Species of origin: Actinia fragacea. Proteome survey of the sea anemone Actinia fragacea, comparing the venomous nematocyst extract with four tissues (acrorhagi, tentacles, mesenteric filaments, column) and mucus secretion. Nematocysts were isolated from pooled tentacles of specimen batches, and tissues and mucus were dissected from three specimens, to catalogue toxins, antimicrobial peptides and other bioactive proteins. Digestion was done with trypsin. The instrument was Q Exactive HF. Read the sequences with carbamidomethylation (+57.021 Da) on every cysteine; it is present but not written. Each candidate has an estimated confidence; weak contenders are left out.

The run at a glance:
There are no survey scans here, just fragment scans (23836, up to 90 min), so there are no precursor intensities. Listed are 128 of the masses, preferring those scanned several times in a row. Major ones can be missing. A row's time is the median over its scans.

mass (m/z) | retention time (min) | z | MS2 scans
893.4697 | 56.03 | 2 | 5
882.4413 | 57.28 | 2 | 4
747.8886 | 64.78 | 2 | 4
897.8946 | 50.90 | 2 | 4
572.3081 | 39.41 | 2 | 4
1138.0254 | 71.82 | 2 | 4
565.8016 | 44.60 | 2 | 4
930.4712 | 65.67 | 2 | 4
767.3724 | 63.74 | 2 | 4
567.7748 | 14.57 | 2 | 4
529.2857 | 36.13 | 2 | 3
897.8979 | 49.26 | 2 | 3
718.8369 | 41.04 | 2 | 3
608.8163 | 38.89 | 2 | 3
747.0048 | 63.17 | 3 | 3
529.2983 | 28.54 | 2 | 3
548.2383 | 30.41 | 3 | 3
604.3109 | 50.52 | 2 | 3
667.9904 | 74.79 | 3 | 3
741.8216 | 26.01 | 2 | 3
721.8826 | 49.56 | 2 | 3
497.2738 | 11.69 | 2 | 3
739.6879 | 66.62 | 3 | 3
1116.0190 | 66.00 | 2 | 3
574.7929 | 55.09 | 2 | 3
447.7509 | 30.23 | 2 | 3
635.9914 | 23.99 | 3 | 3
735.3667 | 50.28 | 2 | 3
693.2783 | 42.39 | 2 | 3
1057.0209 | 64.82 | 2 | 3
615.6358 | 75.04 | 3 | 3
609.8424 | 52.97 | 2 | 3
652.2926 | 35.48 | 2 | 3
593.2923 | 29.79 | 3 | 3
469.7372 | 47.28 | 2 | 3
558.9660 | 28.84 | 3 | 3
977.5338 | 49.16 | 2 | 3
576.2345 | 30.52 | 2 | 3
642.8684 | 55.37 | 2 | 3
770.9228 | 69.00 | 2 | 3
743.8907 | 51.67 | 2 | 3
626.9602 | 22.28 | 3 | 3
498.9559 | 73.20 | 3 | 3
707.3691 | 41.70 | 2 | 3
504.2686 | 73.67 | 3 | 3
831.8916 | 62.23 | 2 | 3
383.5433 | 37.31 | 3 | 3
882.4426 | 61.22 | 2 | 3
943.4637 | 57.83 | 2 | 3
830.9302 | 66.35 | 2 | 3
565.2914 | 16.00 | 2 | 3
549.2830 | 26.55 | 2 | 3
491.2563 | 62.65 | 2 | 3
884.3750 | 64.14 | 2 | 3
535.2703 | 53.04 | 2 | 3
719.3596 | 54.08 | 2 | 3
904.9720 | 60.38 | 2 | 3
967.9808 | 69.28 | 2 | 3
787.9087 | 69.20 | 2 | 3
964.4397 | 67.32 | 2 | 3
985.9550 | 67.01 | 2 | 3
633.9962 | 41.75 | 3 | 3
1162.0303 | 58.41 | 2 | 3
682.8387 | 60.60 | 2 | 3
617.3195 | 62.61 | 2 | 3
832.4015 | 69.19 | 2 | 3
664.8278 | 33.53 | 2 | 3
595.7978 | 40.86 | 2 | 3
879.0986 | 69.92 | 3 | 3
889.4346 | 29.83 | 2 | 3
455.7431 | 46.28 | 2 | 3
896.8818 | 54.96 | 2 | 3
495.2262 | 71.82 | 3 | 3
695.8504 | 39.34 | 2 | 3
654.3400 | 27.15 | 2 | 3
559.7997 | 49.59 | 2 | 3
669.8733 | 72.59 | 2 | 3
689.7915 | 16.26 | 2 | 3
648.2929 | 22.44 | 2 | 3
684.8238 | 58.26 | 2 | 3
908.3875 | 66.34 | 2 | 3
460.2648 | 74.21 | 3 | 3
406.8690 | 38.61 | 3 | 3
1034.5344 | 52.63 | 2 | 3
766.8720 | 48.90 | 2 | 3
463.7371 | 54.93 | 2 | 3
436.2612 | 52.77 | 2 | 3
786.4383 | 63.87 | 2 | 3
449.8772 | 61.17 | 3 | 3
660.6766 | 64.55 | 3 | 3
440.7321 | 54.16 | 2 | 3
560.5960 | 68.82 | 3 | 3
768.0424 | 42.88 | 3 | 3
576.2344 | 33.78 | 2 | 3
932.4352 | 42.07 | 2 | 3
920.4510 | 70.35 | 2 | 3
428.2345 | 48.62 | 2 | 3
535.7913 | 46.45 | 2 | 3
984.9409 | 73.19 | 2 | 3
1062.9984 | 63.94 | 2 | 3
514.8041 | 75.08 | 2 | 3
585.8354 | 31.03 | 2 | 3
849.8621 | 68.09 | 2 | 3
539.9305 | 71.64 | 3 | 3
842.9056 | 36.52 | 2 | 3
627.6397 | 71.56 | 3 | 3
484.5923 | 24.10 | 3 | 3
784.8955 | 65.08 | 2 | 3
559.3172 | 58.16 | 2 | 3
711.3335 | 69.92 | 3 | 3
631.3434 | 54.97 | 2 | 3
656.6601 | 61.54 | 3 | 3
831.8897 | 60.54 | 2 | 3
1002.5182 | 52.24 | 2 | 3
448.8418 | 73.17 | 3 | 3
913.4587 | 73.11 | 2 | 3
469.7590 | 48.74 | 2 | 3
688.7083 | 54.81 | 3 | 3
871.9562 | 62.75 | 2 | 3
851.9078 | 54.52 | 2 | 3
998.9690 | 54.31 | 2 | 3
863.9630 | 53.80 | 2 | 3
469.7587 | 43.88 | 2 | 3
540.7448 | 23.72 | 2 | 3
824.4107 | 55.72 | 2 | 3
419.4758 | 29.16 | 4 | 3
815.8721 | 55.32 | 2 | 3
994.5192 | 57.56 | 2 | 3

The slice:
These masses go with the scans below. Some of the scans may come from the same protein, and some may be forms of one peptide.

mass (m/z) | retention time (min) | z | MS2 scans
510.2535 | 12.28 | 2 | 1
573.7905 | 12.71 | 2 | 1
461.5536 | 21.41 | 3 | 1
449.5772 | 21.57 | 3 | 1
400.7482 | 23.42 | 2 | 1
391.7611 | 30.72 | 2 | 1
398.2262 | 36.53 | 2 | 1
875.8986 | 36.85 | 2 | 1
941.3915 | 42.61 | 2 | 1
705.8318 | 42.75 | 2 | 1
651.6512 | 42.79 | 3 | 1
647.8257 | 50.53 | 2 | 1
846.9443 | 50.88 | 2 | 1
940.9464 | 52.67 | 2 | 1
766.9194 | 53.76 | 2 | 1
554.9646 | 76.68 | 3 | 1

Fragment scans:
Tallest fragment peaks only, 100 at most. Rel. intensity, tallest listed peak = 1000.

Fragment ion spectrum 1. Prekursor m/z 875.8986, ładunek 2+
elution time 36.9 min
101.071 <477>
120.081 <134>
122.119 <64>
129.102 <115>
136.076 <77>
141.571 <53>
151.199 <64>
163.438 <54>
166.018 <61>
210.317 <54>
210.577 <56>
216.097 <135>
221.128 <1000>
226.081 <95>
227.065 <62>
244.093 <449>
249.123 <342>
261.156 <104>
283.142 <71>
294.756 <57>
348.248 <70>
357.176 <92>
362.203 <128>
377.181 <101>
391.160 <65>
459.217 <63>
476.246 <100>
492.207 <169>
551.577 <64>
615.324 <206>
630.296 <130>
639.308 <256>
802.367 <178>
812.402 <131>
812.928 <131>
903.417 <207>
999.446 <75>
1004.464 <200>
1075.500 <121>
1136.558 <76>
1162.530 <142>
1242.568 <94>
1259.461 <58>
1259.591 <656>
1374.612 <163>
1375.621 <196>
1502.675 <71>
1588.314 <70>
Fragment annotation: 261.156: y2, 362.203: y3, 476.246: y4, 639.308: y5, 802.367: y6, 903.417: y7, 1004.464: y8, 1075.500: y9, 1162.530: y10, 1259.591: y11, 630.296: y11++, 1374.612: y12, 1502.675: y13, 249.123: b2, 377.181: b3, 492.207: b4, 129.102: y1-H2O, 459.217: y4-NH3, 1242.568: y11-NH3, 221.128: a2, 216.097: internal NT, 244.093: internal QD, 357.176: internal PSAT, 391.160: internal FQD, 101.071: immonium Q, 120.081: immonium F, 136.076: immonium Y, 1375.621: y12 13C
Proposed peptides:
1. TFQDPSATTYYNTNK 99%
Protein: Uncharacterized protein LOC116306924 isoform X3 (LOC116306924, A0A6P8J0F4, Actinia tenebrosa)

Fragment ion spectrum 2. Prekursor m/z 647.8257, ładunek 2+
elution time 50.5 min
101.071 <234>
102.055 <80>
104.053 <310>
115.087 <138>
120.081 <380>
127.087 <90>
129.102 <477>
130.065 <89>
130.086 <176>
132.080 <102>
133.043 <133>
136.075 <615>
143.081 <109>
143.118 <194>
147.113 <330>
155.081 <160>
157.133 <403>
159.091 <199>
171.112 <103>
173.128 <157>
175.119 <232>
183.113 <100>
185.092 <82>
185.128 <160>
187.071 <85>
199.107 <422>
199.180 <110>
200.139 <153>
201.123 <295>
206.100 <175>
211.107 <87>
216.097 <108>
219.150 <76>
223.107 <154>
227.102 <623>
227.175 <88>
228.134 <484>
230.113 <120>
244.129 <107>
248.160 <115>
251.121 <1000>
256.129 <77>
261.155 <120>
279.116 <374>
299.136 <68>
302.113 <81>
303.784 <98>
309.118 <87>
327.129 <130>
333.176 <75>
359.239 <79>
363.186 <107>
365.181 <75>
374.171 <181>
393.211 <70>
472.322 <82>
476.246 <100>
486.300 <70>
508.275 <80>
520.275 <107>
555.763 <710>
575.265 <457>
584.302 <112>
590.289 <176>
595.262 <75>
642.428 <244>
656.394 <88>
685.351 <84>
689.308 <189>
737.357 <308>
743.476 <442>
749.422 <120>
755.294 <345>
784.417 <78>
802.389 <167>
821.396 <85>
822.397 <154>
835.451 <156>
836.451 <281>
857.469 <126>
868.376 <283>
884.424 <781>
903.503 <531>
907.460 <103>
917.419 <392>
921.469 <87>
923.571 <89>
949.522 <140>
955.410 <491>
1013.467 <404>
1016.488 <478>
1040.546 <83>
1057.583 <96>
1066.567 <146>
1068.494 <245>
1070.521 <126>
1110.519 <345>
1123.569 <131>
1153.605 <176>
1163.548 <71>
Fragment annotation: 147.113: y1, 261.155: y2, 476.246: y4, 590.289: y5, 737.357: y6, 884.424: y7, 1013.467: y8, 1110.519: y9, 555.763: y9++, 185.128: b2, 129.102: y1-H2O, 130.086: y1-NH3, 244.129: y2-NH3, 393.211: b4-H2O, 1016.488: b9-H2O, 157.133: a2, 374.171: internal PEF, 101.071: immonium Q, 102.055: immonium E, 120.081: immonium F
Proposed peptides:
1. ALPEFFNSQNK 99%
Protein: SWI/SNF complex subunit SMARCC2-like (LOC116287162, A0A6P8H2M2, Actinia tenebrosa)

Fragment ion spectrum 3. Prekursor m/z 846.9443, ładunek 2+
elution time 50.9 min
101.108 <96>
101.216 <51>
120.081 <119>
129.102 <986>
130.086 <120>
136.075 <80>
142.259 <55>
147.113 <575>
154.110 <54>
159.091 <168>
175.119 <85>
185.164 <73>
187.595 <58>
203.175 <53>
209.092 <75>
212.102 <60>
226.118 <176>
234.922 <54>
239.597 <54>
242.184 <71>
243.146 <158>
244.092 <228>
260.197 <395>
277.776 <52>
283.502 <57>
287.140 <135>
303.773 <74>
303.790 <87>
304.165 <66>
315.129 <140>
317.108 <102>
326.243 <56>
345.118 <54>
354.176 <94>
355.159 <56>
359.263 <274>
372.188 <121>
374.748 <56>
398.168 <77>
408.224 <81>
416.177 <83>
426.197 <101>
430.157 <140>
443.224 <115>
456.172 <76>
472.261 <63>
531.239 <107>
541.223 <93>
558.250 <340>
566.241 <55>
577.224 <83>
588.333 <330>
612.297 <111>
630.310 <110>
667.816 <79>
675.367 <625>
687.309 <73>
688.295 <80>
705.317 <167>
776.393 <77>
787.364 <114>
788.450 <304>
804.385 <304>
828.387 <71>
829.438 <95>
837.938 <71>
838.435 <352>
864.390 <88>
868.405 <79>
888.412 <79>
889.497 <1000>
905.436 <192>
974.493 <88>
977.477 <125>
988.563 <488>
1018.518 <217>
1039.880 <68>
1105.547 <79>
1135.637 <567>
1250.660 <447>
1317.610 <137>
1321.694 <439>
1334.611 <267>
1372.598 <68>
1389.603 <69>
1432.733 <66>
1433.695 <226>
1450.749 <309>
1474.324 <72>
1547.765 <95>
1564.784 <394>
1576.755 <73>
Fragment annotation: 147.113: y1, 260.197: y2, 588.333: y5, 675.367: y6, 1564.784: y13, 242.184: b2, 889.497: b7, 1018.518: b8, 1105.547: b9, 1433.695: b12, 129.102: y1-H2O, 130.086: y1-NH3, 1547.765: y13-NH3, 101.108: a1, 837.938: precursor-H2O++, 838.435: precursor-NH3++, 416.177: internal ESQA, 120.081: immonium F
Proposed peptides:
1. KLE[Methyl]IPM[Oxidation]FESQAEIK 45%
2. KLEIPM[Oxidation]FE[Methyl]SQAEIK 35%
3. KLE[Methyl]IP[Oxidation]MFESQAEIK 5%
4. something else 15%
Localization is not certain.
Protein: Uncharacterized protein LOC116306924 isoform X3 (LOC116306924, A0A6P8J0F4, Actinia tenebrosa)

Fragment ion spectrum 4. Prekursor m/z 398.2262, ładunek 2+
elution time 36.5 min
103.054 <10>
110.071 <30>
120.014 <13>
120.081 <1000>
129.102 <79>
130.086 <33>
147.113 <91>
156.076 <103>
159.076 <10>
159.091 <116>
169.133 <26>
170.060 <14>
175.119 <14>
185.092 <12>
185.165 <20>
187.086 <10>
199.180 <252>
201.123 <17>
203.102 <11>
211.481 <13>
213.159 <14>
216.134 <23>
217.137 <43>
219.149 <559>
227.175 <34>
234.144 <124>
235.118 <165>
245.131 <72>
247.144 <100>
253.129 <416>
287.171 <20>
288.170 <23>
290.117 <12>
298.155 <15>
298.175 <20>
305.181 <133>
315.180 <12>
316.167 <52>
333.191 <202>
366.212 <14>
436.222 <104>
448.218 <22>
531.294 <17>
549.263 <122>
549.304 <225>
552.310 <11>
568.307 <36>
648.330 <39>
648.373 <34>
Fragment annotation: 147.113: y1, 234.144: y2, 305.181: y3, 436.222: y4, 549.304: y5, 648.373: y6, 247.144: b2, 129.102: y1-H2O, 130.086: y1-NH3, 216.134: y2-H2O, 287.171: y3-H2O, 531.294: y5-H2O, 219.149: a2, 159.076: internal AS, 185.165: internal VL-CO, 213.159: internal VL, 217.137: internal LM-CO, 245.131: internal LM, 290.117: internal MAS, 316.167: internal LMA, 120.081: immonium F
Proposed peptides:
1. FVLMASK 99%
Protein: Sodium/calcium exchanger NCL1-like isoform X1 (LOC116296137, A0A6P8I4W2, Actinia tenebrosa)

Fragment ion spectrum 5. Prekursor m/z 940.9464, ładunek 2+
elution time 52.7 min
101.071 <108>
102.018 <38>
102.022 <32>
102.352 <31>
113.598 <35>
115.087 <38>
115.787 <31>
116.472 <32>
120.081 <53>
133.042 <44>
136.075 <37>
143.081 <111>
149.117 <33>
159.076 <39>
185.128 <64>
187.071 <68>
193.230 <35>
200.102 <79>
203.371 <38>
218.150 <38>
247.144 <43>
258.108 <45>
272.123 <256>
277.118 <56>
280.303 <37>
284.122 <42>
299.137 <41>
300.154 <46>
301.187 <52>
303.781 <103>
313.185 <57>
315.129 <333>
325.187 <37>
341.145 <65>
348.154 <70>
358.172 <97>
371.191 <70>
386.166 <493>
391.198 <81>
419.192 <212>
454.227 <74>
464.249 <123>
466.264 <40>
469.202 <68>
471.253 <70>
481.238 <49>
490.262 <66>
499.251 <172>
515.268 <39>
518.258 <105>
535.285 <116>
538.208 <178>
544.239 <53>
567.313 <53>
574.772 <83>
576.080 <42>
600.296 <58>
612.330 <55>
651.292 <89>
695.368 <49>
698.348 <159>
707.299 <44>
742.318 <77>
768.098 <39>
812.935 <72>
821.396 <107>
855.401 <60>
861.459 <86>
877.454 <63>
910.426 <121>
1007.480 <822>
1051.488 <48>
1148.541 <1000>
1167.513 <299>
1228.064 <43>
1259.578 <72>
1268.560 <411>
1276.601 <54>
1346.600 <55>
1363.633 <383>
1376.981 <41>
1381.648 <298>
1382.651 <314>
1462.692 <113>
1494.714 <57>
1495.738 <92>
Fragment annotation: 218.150: y2, 538.208: y4, 651.292: y5, 821.396: y7, 1051.488: y9, 1148.541: y10, 574.772: y10++, 1276.601: y11, 1363.633: y12, 1462.692: y13, 143.081: b2, 272.123: b3, 419.192: b4, 518.258: b5, 1259.578: y11-NH3, 1346.600: y12-NH3, 115.087: a2, 391.198: a4, 490.262: a5, 300.154: internal EGL, 348.154: internal AEF, 101.071: immonium Q, 120.081: immonium F, 133.042: immonium C(cam)
Proposed peptides:
1. AAEFVSQPTEGLICCAK 99%
Protein: Tudor domain-containing protein 7-like isoform X1 (LOC116305116, A0A6P8IY85, Actinia tenebrosa)

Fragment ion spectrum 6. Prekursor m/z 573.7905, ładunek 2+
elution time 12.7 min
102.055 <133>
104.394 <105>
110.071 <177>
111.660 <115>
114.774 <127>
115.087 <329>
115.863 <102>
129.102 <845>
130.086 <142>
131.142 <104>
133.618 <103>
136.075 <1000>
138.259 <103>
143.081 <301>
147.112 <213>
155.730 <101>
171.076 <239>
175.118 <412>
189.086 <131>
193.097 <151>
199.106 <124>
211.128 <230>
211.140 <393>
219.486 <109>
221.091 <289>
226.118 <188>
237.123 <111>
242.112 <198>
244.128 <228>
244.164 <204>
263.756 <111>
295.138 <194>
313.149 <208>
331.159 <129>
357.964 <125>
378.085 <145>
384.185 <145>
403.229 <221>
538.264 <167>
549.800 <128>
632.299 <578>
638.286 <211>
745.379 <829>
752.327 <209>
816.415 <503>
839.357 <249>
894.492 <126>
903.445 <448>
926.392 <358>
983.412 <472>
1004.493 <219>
Fragment annotation: 147.112: y1, 403.229: y4, 632.299: y6, 745.379: y7, 816.415: y8, 903.445: y9, 1004.493: y10, 538.264: y11++, 143.081: b2, 244.128: b3, 331.159: b4, 129.102: y1-H2O, 130.086: y1-NH3, 226.118: b3-H2O, 313.149: b4-H2O, 384.185: b5-H2O, 115.087: a2
Proposed peptides:
1. AATSAINDQGAK 99%
Protein: Bactericidal permeability-increasing protein-like (LOC116302037, A0A6P8IK06, Actinia tenebrosa)

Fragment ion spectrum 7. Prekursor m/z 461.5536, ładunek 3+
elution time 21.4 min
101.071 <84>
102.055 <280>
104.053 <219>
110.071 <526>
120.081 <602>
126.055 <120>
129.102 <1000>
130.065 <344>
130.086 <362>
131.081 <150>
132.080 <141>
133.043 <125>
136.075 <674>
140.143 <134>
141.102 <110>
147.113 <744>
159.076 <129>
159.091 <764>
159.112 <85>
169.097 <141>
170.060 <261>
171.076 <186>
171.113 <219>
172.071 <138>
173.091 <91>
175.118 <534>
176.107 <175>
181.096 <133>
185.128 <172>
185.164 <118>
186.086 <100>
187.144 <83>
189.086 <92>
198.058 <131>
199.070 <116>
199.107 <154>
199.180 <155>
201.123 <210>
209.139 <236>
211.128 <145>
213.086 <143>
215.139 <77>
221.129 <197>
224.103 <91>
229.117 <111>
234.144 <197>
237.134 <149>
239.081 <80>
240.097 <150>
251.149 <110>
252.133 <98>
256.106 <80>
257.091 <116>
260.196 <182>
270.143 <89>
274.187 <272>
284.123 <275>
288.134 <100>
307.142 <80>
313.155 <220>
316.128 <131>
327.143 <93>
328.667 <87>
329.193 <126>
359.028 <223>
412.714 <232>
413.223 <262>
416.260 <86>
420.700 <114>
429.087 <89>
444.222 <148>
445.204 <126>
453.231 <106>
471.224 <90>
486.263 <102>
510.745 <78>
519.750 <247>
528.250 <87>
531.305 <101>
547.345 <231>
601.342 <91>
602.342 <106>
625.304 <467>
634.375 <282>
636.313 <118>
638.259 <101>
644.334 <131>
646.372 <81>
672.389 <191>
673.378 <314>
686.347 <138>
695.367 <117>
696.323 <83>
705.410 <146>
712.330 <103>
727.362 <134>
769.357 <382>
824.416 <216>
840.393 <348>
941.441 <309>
Fragment annotation: 175.118: y1, 413.223: y3, 528.250: y4, 625.304: y5, 313.155: y5++, 712.330: y6, 769.357: y7, 840.393: y8, 420.700: y8++, 941.441: y9, 471.224: y9++, 519.750: y10++, 510.745: y10-H2O++, 256.106: b2-H2O, 327.143: b3-H2O, 252.133: internal APT-H2O, 270.143: internal APT, 110.071: immonium H, 159.091: immonium W
Proposed peptides:
1. WSAPTAGSPDHTR 99%
Protein: POU domain protein (LOC116290684, A0A6P8HLY4, Actinia tenebrosa)

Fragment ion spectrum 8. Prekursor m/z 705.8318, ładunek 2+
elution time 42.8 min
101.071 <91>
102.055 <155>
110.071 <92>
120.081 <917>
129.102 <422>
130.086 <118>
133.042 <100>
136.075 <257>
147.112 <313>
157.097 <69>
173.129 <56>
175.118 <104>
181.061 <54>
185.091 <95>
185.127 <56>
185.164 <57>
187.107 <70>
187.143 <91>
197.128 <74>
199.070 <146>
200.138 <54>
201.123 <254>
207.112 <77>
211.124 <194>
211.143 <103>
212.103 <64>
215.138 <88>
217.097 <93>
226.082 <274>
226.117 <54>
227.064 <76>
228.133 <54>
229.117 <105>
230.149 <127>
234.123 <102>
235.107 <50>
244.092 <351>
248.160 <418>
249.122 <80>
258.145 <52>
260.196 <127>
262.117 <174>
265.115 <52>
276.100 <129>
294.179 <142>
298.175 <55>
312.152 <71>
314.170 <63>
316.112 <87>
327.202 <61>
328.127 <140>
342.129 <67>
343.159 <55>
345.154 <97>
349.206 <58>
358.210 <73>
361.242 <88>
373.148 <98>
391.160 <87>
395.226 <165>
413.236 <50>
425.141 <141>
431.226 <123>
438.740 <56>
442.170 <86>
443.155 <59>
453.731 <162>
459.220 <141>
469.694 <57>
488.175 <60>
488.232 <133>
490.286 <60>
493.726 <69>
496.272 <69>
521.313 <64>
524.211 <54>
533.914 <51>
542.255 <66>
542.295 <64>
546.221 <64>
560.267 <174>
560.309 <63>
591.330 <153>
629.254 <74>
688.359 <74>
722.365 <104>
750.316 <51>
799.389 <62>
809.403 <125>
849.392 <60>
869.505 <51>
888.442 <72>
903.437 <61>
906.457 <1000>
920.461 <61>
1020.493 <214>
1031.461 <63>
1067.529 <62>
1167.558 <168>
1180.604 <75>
Fragment annotation: 147.112: y1, 260.196: y2, 361.242: y3, 490.286: y4, 591.330: y5, 722.365: y6, 809.403: y7, 906.457: y8, 453.731: y8++, 1020.493: y9, 1167.558: y10, 244.092: b2, 391.160: b3, 129.102: y1-H2O, 130.086: y1-NH3, 888.442: y8-H2O, 226.082: b2-H2O, 227.064: b2-NH3, 373.148: b3-H2O, 488.175: b4-NH3, 102.055: a1, 546.221: internal PSMTE, 120.081: immonium F
Proposed peptides:
1. ENFNPSMTETLK 99%
Protein: Tudor domain-containing protein 7-like isoform X1 (LOC116305116, A0A6P8IY85, Actinia tenebrosa)

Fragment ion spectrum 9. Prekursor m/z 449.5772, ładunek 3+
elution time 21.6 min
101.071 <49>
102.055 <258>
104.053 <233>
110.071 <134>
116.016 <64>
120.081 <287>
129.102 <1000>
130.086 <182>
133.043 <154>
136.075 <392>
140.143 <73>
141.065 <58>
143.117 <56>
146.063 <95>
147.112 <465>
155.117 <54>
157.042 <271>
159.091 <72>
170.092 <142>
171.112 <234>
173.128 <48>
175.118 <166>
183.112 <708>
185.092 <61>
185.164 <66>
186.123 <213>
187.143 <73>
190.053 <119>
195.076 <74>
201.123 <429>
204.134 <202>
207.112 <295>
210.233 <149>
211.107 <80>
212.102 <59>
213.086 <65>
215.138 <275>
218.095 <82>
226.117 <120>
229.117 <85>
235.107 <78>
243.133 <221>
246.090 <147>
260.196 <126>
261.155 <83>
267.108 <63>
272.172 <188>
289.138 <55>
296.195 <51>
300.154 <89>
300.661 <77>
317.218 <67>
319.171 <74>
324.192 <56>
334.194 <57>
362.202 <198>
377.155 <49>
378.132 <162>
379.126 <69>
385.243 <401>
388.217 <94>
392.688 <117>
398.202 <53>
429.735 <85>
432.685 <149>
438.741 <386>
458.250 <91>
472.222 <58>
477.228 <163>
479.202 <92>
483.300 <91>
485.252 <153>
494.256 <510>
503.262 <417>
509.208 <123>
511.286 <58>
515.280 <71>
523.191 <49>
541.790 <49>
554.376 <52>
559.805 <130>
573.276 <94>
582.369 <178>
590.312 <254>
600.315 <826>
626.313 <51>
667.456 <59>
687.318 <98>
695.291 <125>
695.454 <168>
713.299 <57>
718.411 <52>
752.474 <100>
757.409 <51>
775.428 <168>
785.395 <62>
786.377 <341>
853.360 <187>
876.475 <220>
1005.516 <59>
Fragment annotation: 147.112: y1, 261.155: y2, 362.202: y3, 477.228: y4, 590.312: y5, 718.411: y6, 775.428: y7, 388.217: y7++, 876.475: y8, 438.741: y8++, 1005.516: y9, 503.262: y9++, 559.805: y10++, 229.117: b2, 757.409: b7, 129.102: y1-H2O, 130.086: y1-NH3, 429.735: y8-H2O++, 494.256: y9-H2O++, 211.107: b2-H2O, 324.192: b3-H2O, 102.055: a1, 201.123: a2
Proposed peptides:
1. EVIETGKLDTNK 99%
Protein: Uncharacterized protein LOC116306924 isoform X3 (LOC116306924, A0A6P8J0F4, Actinia tenebrosa)

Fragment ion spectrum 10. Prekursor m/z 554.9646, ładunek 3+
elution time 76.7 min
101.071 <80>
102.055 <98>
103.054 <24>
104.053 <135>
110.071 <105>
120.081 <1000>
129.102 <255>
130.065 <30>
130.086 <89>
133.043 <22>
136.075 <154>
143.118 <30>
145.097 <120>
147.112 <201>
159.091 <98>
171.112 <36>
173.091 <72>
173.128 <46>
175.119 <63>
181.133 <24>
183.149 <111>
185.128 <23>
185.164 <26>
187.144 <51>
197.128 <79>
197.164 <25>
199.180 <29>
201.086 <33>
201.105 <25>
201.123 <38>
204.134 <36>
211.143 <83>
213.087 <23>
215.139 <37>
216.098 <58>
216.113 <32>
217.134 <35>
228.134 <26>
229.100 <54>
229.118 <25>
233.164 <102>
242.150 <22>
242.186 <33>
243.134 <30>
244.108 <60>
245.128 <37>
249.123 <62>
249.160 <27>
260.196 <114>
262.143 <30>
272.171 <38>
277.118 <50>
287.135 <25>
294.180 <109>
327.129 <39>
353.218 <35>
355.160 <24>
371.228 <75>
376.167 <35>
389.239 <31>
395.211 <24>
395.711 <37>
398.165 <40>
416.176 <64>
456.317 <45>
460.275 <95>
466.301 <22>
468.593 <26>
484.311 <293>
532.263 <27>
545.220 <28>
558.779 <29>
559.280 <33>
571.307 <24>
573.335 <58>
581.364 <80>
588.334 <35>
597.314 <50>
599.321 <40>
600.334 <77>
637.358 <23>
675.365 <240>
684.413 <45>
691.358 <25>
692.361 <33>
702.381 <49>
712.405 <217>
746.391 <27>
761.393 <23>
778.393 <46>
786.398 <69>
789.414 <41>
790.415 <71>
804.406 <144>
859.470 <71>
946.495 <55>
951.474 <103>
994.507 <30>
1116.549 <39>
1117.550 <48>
Fragment annotation: 147.112: y1, 260.196: y2, 389.239: y3, 460.275: y4, 588.334: y5, 675.365: y6, 804.406: y7, 951.474: y8, 242.186: b2, 371.228: b3, 484.311: b4, 581.364: b5, 712.405: b6, 859.470: b7, 129.102: y1-H2O, 130.086: y1-NH3, 571.307: y5-NH3, 786.398: y7-H2O, 353.218: b3-H2O, 466.301: b4-H2O, 456.317: a4, 684.413: a6, 173.091: internal AE-CO, 183.149: internal IP-CO, 201.086: internal AE, 201.105: internal PM-CO, 211.143: internal IP, 215.139: internal LE-CO, 216.098: internal SQ, 229.100: internal PM, 243.134: internal LE, 249.123: internal FE-CO, 277.118: internal FE, 287.135: internal SQA, 376.167: internal PMF, 416.176: internal ESQA, 101.071: immonium Q, 102.055: immonium E, 104.053: immonium M, 120.081: immonium F
Proposed peptides:
1. KLEIPMFESQAEIK 99%
Protein: Uncharacterized protein LOC116306924 isoform X3 (LOC116306924, A0A6P8J0F4, Actinia tenebrosa)

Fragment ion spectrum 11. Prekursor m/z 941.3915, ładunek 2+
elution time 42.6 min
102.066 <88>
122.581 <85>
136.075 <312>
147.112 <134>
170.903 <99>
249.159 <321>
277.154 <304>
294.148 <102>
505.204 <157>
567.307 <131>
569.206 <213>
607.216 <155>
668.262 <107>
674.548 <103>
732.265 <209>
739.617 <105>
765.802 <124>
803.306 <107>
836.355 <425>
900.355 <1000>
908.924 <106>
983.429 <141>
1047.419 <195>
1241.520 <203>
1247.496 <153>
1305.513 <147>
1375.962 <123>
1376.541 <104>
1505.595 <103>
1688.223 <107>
Fragment annotation: 147.112: y1, 294.148: y2, 569.206: y4, 732.265: y5, 803.306: y6, 900.355: y7, 1047.419: y8, 1305.513: y11, 1376.541: y12, 277.154: b2, 505.204: y4-CH4SO, 836.355: y7-CH4SO, 983.429: y8-CH4SO, 1241.520: y11-CH4SO, 249.159: a2, 607.216: internal PAYCD, 136.075: immonium Y
Proposed peptides:
1. IYNDAGNSFPAYCDM[Oxidation]K 75%
2. something else 25%

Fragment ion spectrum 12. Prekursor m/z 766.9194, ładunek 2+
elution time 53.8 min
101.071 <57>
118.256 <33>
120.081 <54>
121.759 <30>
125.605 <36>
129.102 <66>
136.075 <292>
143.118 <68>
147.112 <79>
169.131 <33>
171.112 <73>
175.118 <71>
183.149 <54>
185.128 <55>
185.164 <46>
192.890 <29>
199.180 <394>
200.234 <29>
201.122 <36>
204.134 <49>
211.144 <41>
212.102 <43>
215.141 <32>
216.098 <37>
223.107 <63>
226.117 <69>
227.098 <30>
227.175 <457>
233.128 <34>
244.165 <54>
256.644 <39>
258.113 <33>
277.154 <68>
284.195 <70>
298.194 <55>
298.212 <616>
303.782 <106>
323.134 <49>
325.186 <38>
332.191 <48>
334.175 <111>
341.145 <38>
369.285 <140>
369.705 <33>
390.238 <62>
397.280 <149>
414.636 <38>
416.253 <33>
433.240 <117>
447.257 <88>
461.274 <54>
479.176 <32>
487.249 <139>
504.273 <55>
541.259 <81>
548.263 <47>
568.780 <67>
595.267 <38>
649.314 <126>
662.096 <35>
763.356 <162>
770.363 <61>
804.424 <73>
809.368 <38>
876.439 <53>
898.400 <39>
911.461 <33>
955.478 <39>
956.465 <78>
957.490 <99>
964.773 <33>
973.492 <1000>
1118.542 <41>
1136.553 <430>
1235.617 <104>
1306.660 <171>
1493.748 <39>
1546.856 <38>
Fragment annotation: no ion series assigned
Proposed peptides: unidentified

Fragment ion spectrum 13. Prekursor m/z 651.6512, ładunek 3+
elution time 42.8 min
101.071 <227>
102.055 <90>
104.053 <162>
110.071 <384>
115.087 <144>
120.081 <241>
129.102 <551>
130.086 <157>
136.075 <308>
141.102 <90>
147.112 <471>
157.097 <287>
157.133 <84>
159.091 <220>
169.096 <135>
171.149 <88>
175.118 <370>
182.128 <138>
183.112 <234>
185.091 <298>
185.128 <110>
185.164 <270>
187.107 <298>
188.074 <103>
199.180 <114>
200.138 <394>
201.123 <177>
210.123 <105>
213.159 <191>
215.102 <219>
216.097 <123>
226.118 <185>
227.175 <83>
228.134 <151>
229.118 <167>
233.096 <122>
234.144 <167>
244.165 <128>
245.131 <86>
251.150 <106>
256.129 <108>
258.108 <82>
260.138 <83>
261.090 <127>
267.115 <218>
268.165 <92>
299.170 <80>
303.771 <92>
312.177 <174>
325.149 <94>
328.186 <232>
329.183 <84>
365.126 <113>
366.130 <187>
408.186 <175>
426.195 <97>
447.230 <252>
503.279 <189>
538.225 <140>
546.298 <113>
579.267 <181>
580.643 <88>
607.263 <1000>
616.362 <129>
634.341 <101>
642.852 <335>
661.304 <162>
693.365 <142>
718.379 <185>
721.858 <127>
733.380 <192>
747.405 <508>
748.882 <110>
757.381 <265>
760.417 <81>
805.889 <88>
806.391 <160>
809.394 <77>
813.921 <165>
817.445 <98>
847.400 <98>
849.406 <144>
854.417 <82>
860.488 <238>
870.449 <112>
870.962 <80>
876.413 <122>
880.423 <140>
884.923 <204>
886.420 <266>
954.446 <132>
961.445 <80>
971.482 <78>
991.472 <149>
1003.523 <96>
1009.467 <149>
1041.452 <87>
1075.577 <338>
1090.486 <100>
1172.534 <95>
Fragment annotation: 147.112: y1, 234.144: y2, 854.417: y7, 991.472: y8, 805.889: y14++, 849.406: y15++, 884.923: y16++, 185.091: b2, 256.129: b3, 129.102: y1-H2O, 130.086: y1-NH3, 876.413: y16-NH3++, 325.149: b4-H2O, 157.097: a2, 228.134: a3, 101.071: immonium Q, 110.071: immonium H, 120.081: immonium F, 136.075: immonium Y, 806.391: y14++ 13C
Proposed peptides:
1. SPASSTNFGLHTDQYLSK 90%
Protein: SWI/SNF complex subunit SMARCC2-like (LOC116287162, A0A6P8H2M2, Actinia tenebrosa)

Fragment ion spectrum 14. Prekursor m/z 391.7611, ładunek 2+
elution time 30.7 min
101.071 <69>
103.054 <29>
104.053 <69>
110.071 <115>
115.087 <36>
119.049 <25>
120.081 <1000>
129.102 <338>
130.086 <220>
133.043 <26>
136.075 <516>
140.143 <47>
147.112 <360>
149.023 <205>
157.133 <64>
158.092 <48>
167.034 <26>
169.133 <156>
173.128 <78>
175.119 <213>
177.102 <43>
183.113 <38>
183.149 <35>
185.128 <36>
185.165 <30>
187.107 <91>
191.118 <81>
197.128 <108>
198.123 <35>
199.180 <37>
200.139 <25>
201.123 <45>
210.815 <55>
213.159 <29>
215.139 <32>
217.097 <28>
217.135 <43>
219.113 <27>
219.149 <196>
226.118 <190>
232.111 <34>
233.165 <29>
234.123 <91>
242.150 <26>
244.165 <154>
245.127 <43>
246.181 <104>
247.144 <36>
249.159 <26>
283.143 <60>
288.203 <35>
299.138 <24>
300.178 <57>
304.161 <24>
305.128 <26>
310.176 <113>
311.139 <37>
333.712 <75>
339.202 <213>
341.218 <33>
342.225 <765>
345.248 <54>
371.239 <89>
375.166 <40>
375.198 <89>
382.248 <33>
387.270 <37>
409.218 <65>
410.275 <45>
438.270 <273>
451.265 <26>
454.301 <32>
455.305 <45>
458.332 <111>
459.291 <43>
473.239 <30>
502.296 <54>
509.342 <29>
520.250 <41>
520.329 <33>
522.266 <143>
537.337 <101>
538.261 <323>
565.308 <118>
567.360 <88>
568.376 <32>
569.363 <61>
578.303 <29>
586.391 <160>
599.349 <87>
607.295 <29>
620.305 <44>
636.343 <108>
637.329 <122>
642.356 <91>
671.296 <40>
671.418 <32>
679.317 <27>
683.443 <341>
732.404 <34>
Fragment annotation: 147.112: y1, 246.181: y2, 345.248: y3, 458.332: y4, 586.391: y5, 683.443: y6, 342.225: y6++, 197.128: b2, 438.270: b4, 537.337: b5, 129.102: y1-H2O, 130.086: y1-NH3, 569.363: y5-NH3, 333.712: y6-NH3++, 169.133: a2, 410.275: a4, 509.342: a5, 339.202: internal PQL, 341.218: internal QLV, 101.071: immonium Q
Proposed peptides:
1. VPQLVVK 99%
Protein: Hypoxia up-regulated protein 1 (LOC116287920, A0A6P8H4W9, Actinia tenebrosa)

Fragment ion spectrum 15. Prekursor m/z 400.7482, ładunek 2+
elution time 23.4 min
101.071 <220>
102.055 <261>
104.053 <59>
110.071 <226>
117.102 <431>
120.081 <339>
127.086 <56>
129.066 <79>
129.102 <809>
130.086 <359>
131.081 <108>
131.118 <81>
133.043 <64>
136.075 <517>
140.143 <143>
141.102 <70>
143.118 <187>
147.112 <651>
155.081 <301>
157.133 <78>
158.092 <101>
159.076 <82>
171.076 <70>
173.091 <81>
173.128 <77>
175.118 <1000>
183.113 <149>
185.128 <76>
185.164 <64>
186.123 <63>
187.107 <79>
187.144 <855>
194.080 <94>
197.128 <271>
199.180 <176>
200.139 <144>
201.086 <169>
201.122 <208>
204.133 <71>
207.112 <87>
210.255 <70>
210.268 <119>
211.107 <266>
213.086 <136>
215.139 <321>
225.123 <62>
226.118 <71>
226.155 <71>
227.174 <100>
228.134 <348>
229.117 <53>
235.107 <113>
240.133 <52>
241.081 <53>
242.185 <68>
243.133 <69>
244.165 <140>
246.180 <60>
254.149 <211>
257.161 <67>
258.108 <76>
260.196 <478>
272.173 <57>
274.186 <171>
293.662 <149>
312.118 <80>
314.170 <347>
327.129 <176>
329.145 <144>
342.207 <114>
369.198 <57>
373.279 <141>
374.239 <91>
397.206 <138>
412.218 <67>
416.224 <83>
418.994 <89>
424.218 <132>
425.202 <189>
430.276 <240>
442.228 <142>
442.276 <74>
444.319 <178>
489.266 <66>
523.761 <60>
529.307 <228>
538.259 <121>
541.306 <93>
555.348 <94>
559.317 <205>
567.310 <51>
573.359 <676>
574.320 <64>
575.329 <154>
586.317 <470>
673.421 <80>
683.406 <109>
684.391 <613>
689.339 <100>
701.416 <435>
Fragment annotation: 147.112: y1, 260.196: y2, 373.279: y3, 444.319: y4, 573.359: y5, 701.416: y6, 228.134: b2, 129.102: y1-H2O, 130.086: y1-NH3, 242.185: y2-H2O, 555.348: y5-H2O, 683.406: y6-H2O, 684.391: y6-NH3, 342.207: y6-H2O++, 211.107: b2-NH3, 200.139: a2, 314.170: internal EAL, 329.145: internal QEA, 442.228: internal QEAL, 101.071: immonium Q, 102.055: immonium E
Proposed peptides:
1. VQEALLK 99%
Protein: Hypoxia up-regulated protein 1 (LOC116287920, A0A6P8H4W9, Actinia tenebrosa)

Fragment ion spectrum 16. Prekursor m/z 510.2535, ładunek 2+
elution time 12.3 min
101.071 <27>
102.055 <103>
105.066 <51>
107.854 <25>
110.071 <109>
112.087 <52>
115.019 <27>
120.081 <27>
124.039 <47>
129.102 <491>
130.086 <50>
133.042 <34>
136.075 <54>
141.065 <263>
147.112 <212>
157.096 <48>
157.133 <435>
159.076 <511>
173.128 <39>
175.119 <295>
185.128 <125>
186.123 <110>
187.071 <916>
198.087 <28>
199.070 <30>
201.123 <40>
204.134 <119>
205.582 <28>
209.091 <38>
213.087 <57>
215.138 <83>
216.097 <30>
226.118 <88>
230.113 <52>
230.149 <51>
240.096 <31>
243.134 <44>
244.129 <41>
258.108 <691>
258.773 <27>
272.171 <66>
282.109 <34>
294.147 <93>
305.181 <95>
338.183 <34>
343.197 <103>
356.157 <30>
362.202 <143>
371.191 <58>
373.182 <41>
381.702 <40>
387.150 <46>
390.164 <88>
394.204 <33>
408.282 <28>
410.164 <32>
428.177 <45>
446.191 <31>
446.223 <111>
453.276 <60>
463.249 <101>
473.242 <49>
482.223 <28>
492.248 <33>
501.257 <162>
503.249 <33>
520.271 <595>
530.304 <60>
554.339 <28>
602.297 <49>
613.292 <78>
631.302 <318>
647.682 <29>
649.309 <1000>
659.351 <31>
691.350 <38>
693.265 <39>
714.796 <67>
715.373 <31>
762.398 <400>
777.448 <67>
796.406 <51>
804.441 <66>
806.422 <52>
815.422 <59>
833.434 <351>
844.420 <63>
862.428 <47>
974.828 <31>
Fragment annotation: 147.112: y1, 204.134: y2, 305.181: y3, 362.202: y4, 463.249: y5, 520.271: y6, 649.309: y7, 762.398: y8, 381.702: y8++, 833.434: y9, 187.071: b2, 258.108: b3, 371.191: b4, 129.102: y1-H2O, 130.086: y1-NH3, 186.123: y2-H2O, 446.223: y5-NH3, 503.249: y6-NH3, 631.302: y7-H2O, 815.422: y9-H2O, 240.096: b3-H2O, 482.223: b5-H2O, 159.076: a2, 230.113: a3, 343.197: a4, 157.133: internal AI-CO, 185.128: internal AI, 198.087: internal GTG-H2O, 215.138: internal IE-CO, 216.097: internal GTG, 243.134: internal IE, 102.055: immonium E
Proposed peptides:
1. GEAIEGTGTGK 99%
Protein: Sodium/calcium exchanger NCL1-like isoform X1 (LOC116296137, A0A6P8I4W2, Actinia tenebrosa)

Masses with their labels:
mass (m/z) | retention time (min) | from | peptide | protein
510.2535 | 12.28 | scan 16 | GEAIEGTGTGK | Sodium/calcium exchanger NCL1-like isoform X1 (A0A6P8I4W2)
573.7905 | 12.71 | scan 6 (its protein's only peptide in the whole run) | AATSAINDQGAK | Bactericidal permeability-increasing protein-like (A0A6P8IK06) (rests on one peptide)
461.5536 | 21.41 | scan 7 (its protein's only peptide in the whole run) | WSAPTAGSPDHTR | POU domain protein (A0A6P8HLY4) (rests on one peptide)
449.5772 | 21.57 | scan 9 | EVIETGKLDTNK | Uncharacterized protein LOC116306924 isoform X3 (A0A6P8J0F4)
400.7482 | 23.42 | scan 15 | VQEALLK | Hypoxia up-regulated protein 1 (A0A6P8H4W9)
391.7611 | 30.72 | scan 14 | VPQLVVK | Hypoxia up-regulated protein 1 (A0A6P8H4W9)
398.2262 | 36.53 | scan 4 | FVLMASK | Sodium/calcium exchanger NCL1-like isoform X1 (A0A6P8I4W2)
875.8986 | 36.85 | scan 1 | TFQDPSATTYYNTNK | Uncharacterized protein LOC116306924 isoform X3 (A0A6P8J0F4)
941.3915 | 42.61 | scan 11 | IYNDAGNSFPAYCDM[Oxidation]K (uncertain) | -
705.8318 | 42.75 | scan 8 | ENFNPSMTETLK | Tudor domain-containing protein 7-like isoform X1 (A0A6P8IY85)
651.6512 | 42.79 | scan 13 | SPASSTNFGLHTDQYLSK | SWI/SNF complex subunit SMARCC2-like (A0A6P8H2M2)
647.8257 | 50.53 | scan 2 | ALPEFFNSQNK | SWI/SNF complex subunit SMARCC2-like (A0A6P8H2M2)
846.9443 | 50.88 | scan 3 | KLE[Methyl]IPM[Oxidation]FESQAEIK (site uncertain) | Uncharacterized protein LOC116306924 isoform X3 (A0A6P8J0F4)
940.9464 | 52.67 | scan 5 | AAEFVSQPTEGLICCAK | Tudor domain-containing protein 7-like isoform X1 (A0A6P8IY85)
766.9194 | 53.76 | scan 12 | unlabelled | -
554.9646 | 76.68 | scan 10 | KLEIPMFESQAEIK | Uncharacterized protein LOC116306924 isoform X3 (A0A6P8J0F4)

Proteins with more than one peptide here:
- Scans 1, 3, 9 and 10: 3 peptides of Uncharacterized protein LOC116306924 isoform X3 (LOC116306924, A0A6P8J0F4, Actinia tenebrosa). These scans cover residues 33-47, 377-390 and 601-612 of its 1393 residues.
- Scans 2 and 13: 2 peptides of SWI/SNF complex subunit SMARCC2-like (LOC116287162, A0A6P8H2M2, Actinia tenebrosa). These scans cover residues 467-477 and 594-611 of its 1140 residues.
- Scans 4 and 16: 2 peptides of Sodium/calcium exchanger NCL1-like isoform X1 (LOC116296137, A0A6P8I4W2, Actinia tenebrosa). These scans cover residues 168-178 and 277-283 of its 537 residues.
- Scans 5 and 8: 2 peptides of Tudor domain-containing protein 7-like isoform X1 (LOC116305116, A0A6P8IY85, Actinia tenebrosa). These scans cover residues 465-476 and 819-835 of its 1195 residues.
- Scans 14 and 15: 2 peptides of Hypoxia up-regulated protein 1 (LOC116287920, A0A6P8H4W9, Actinia tenebrosa). These scans cover residues 58-64 and 192-198 of its 850 residues.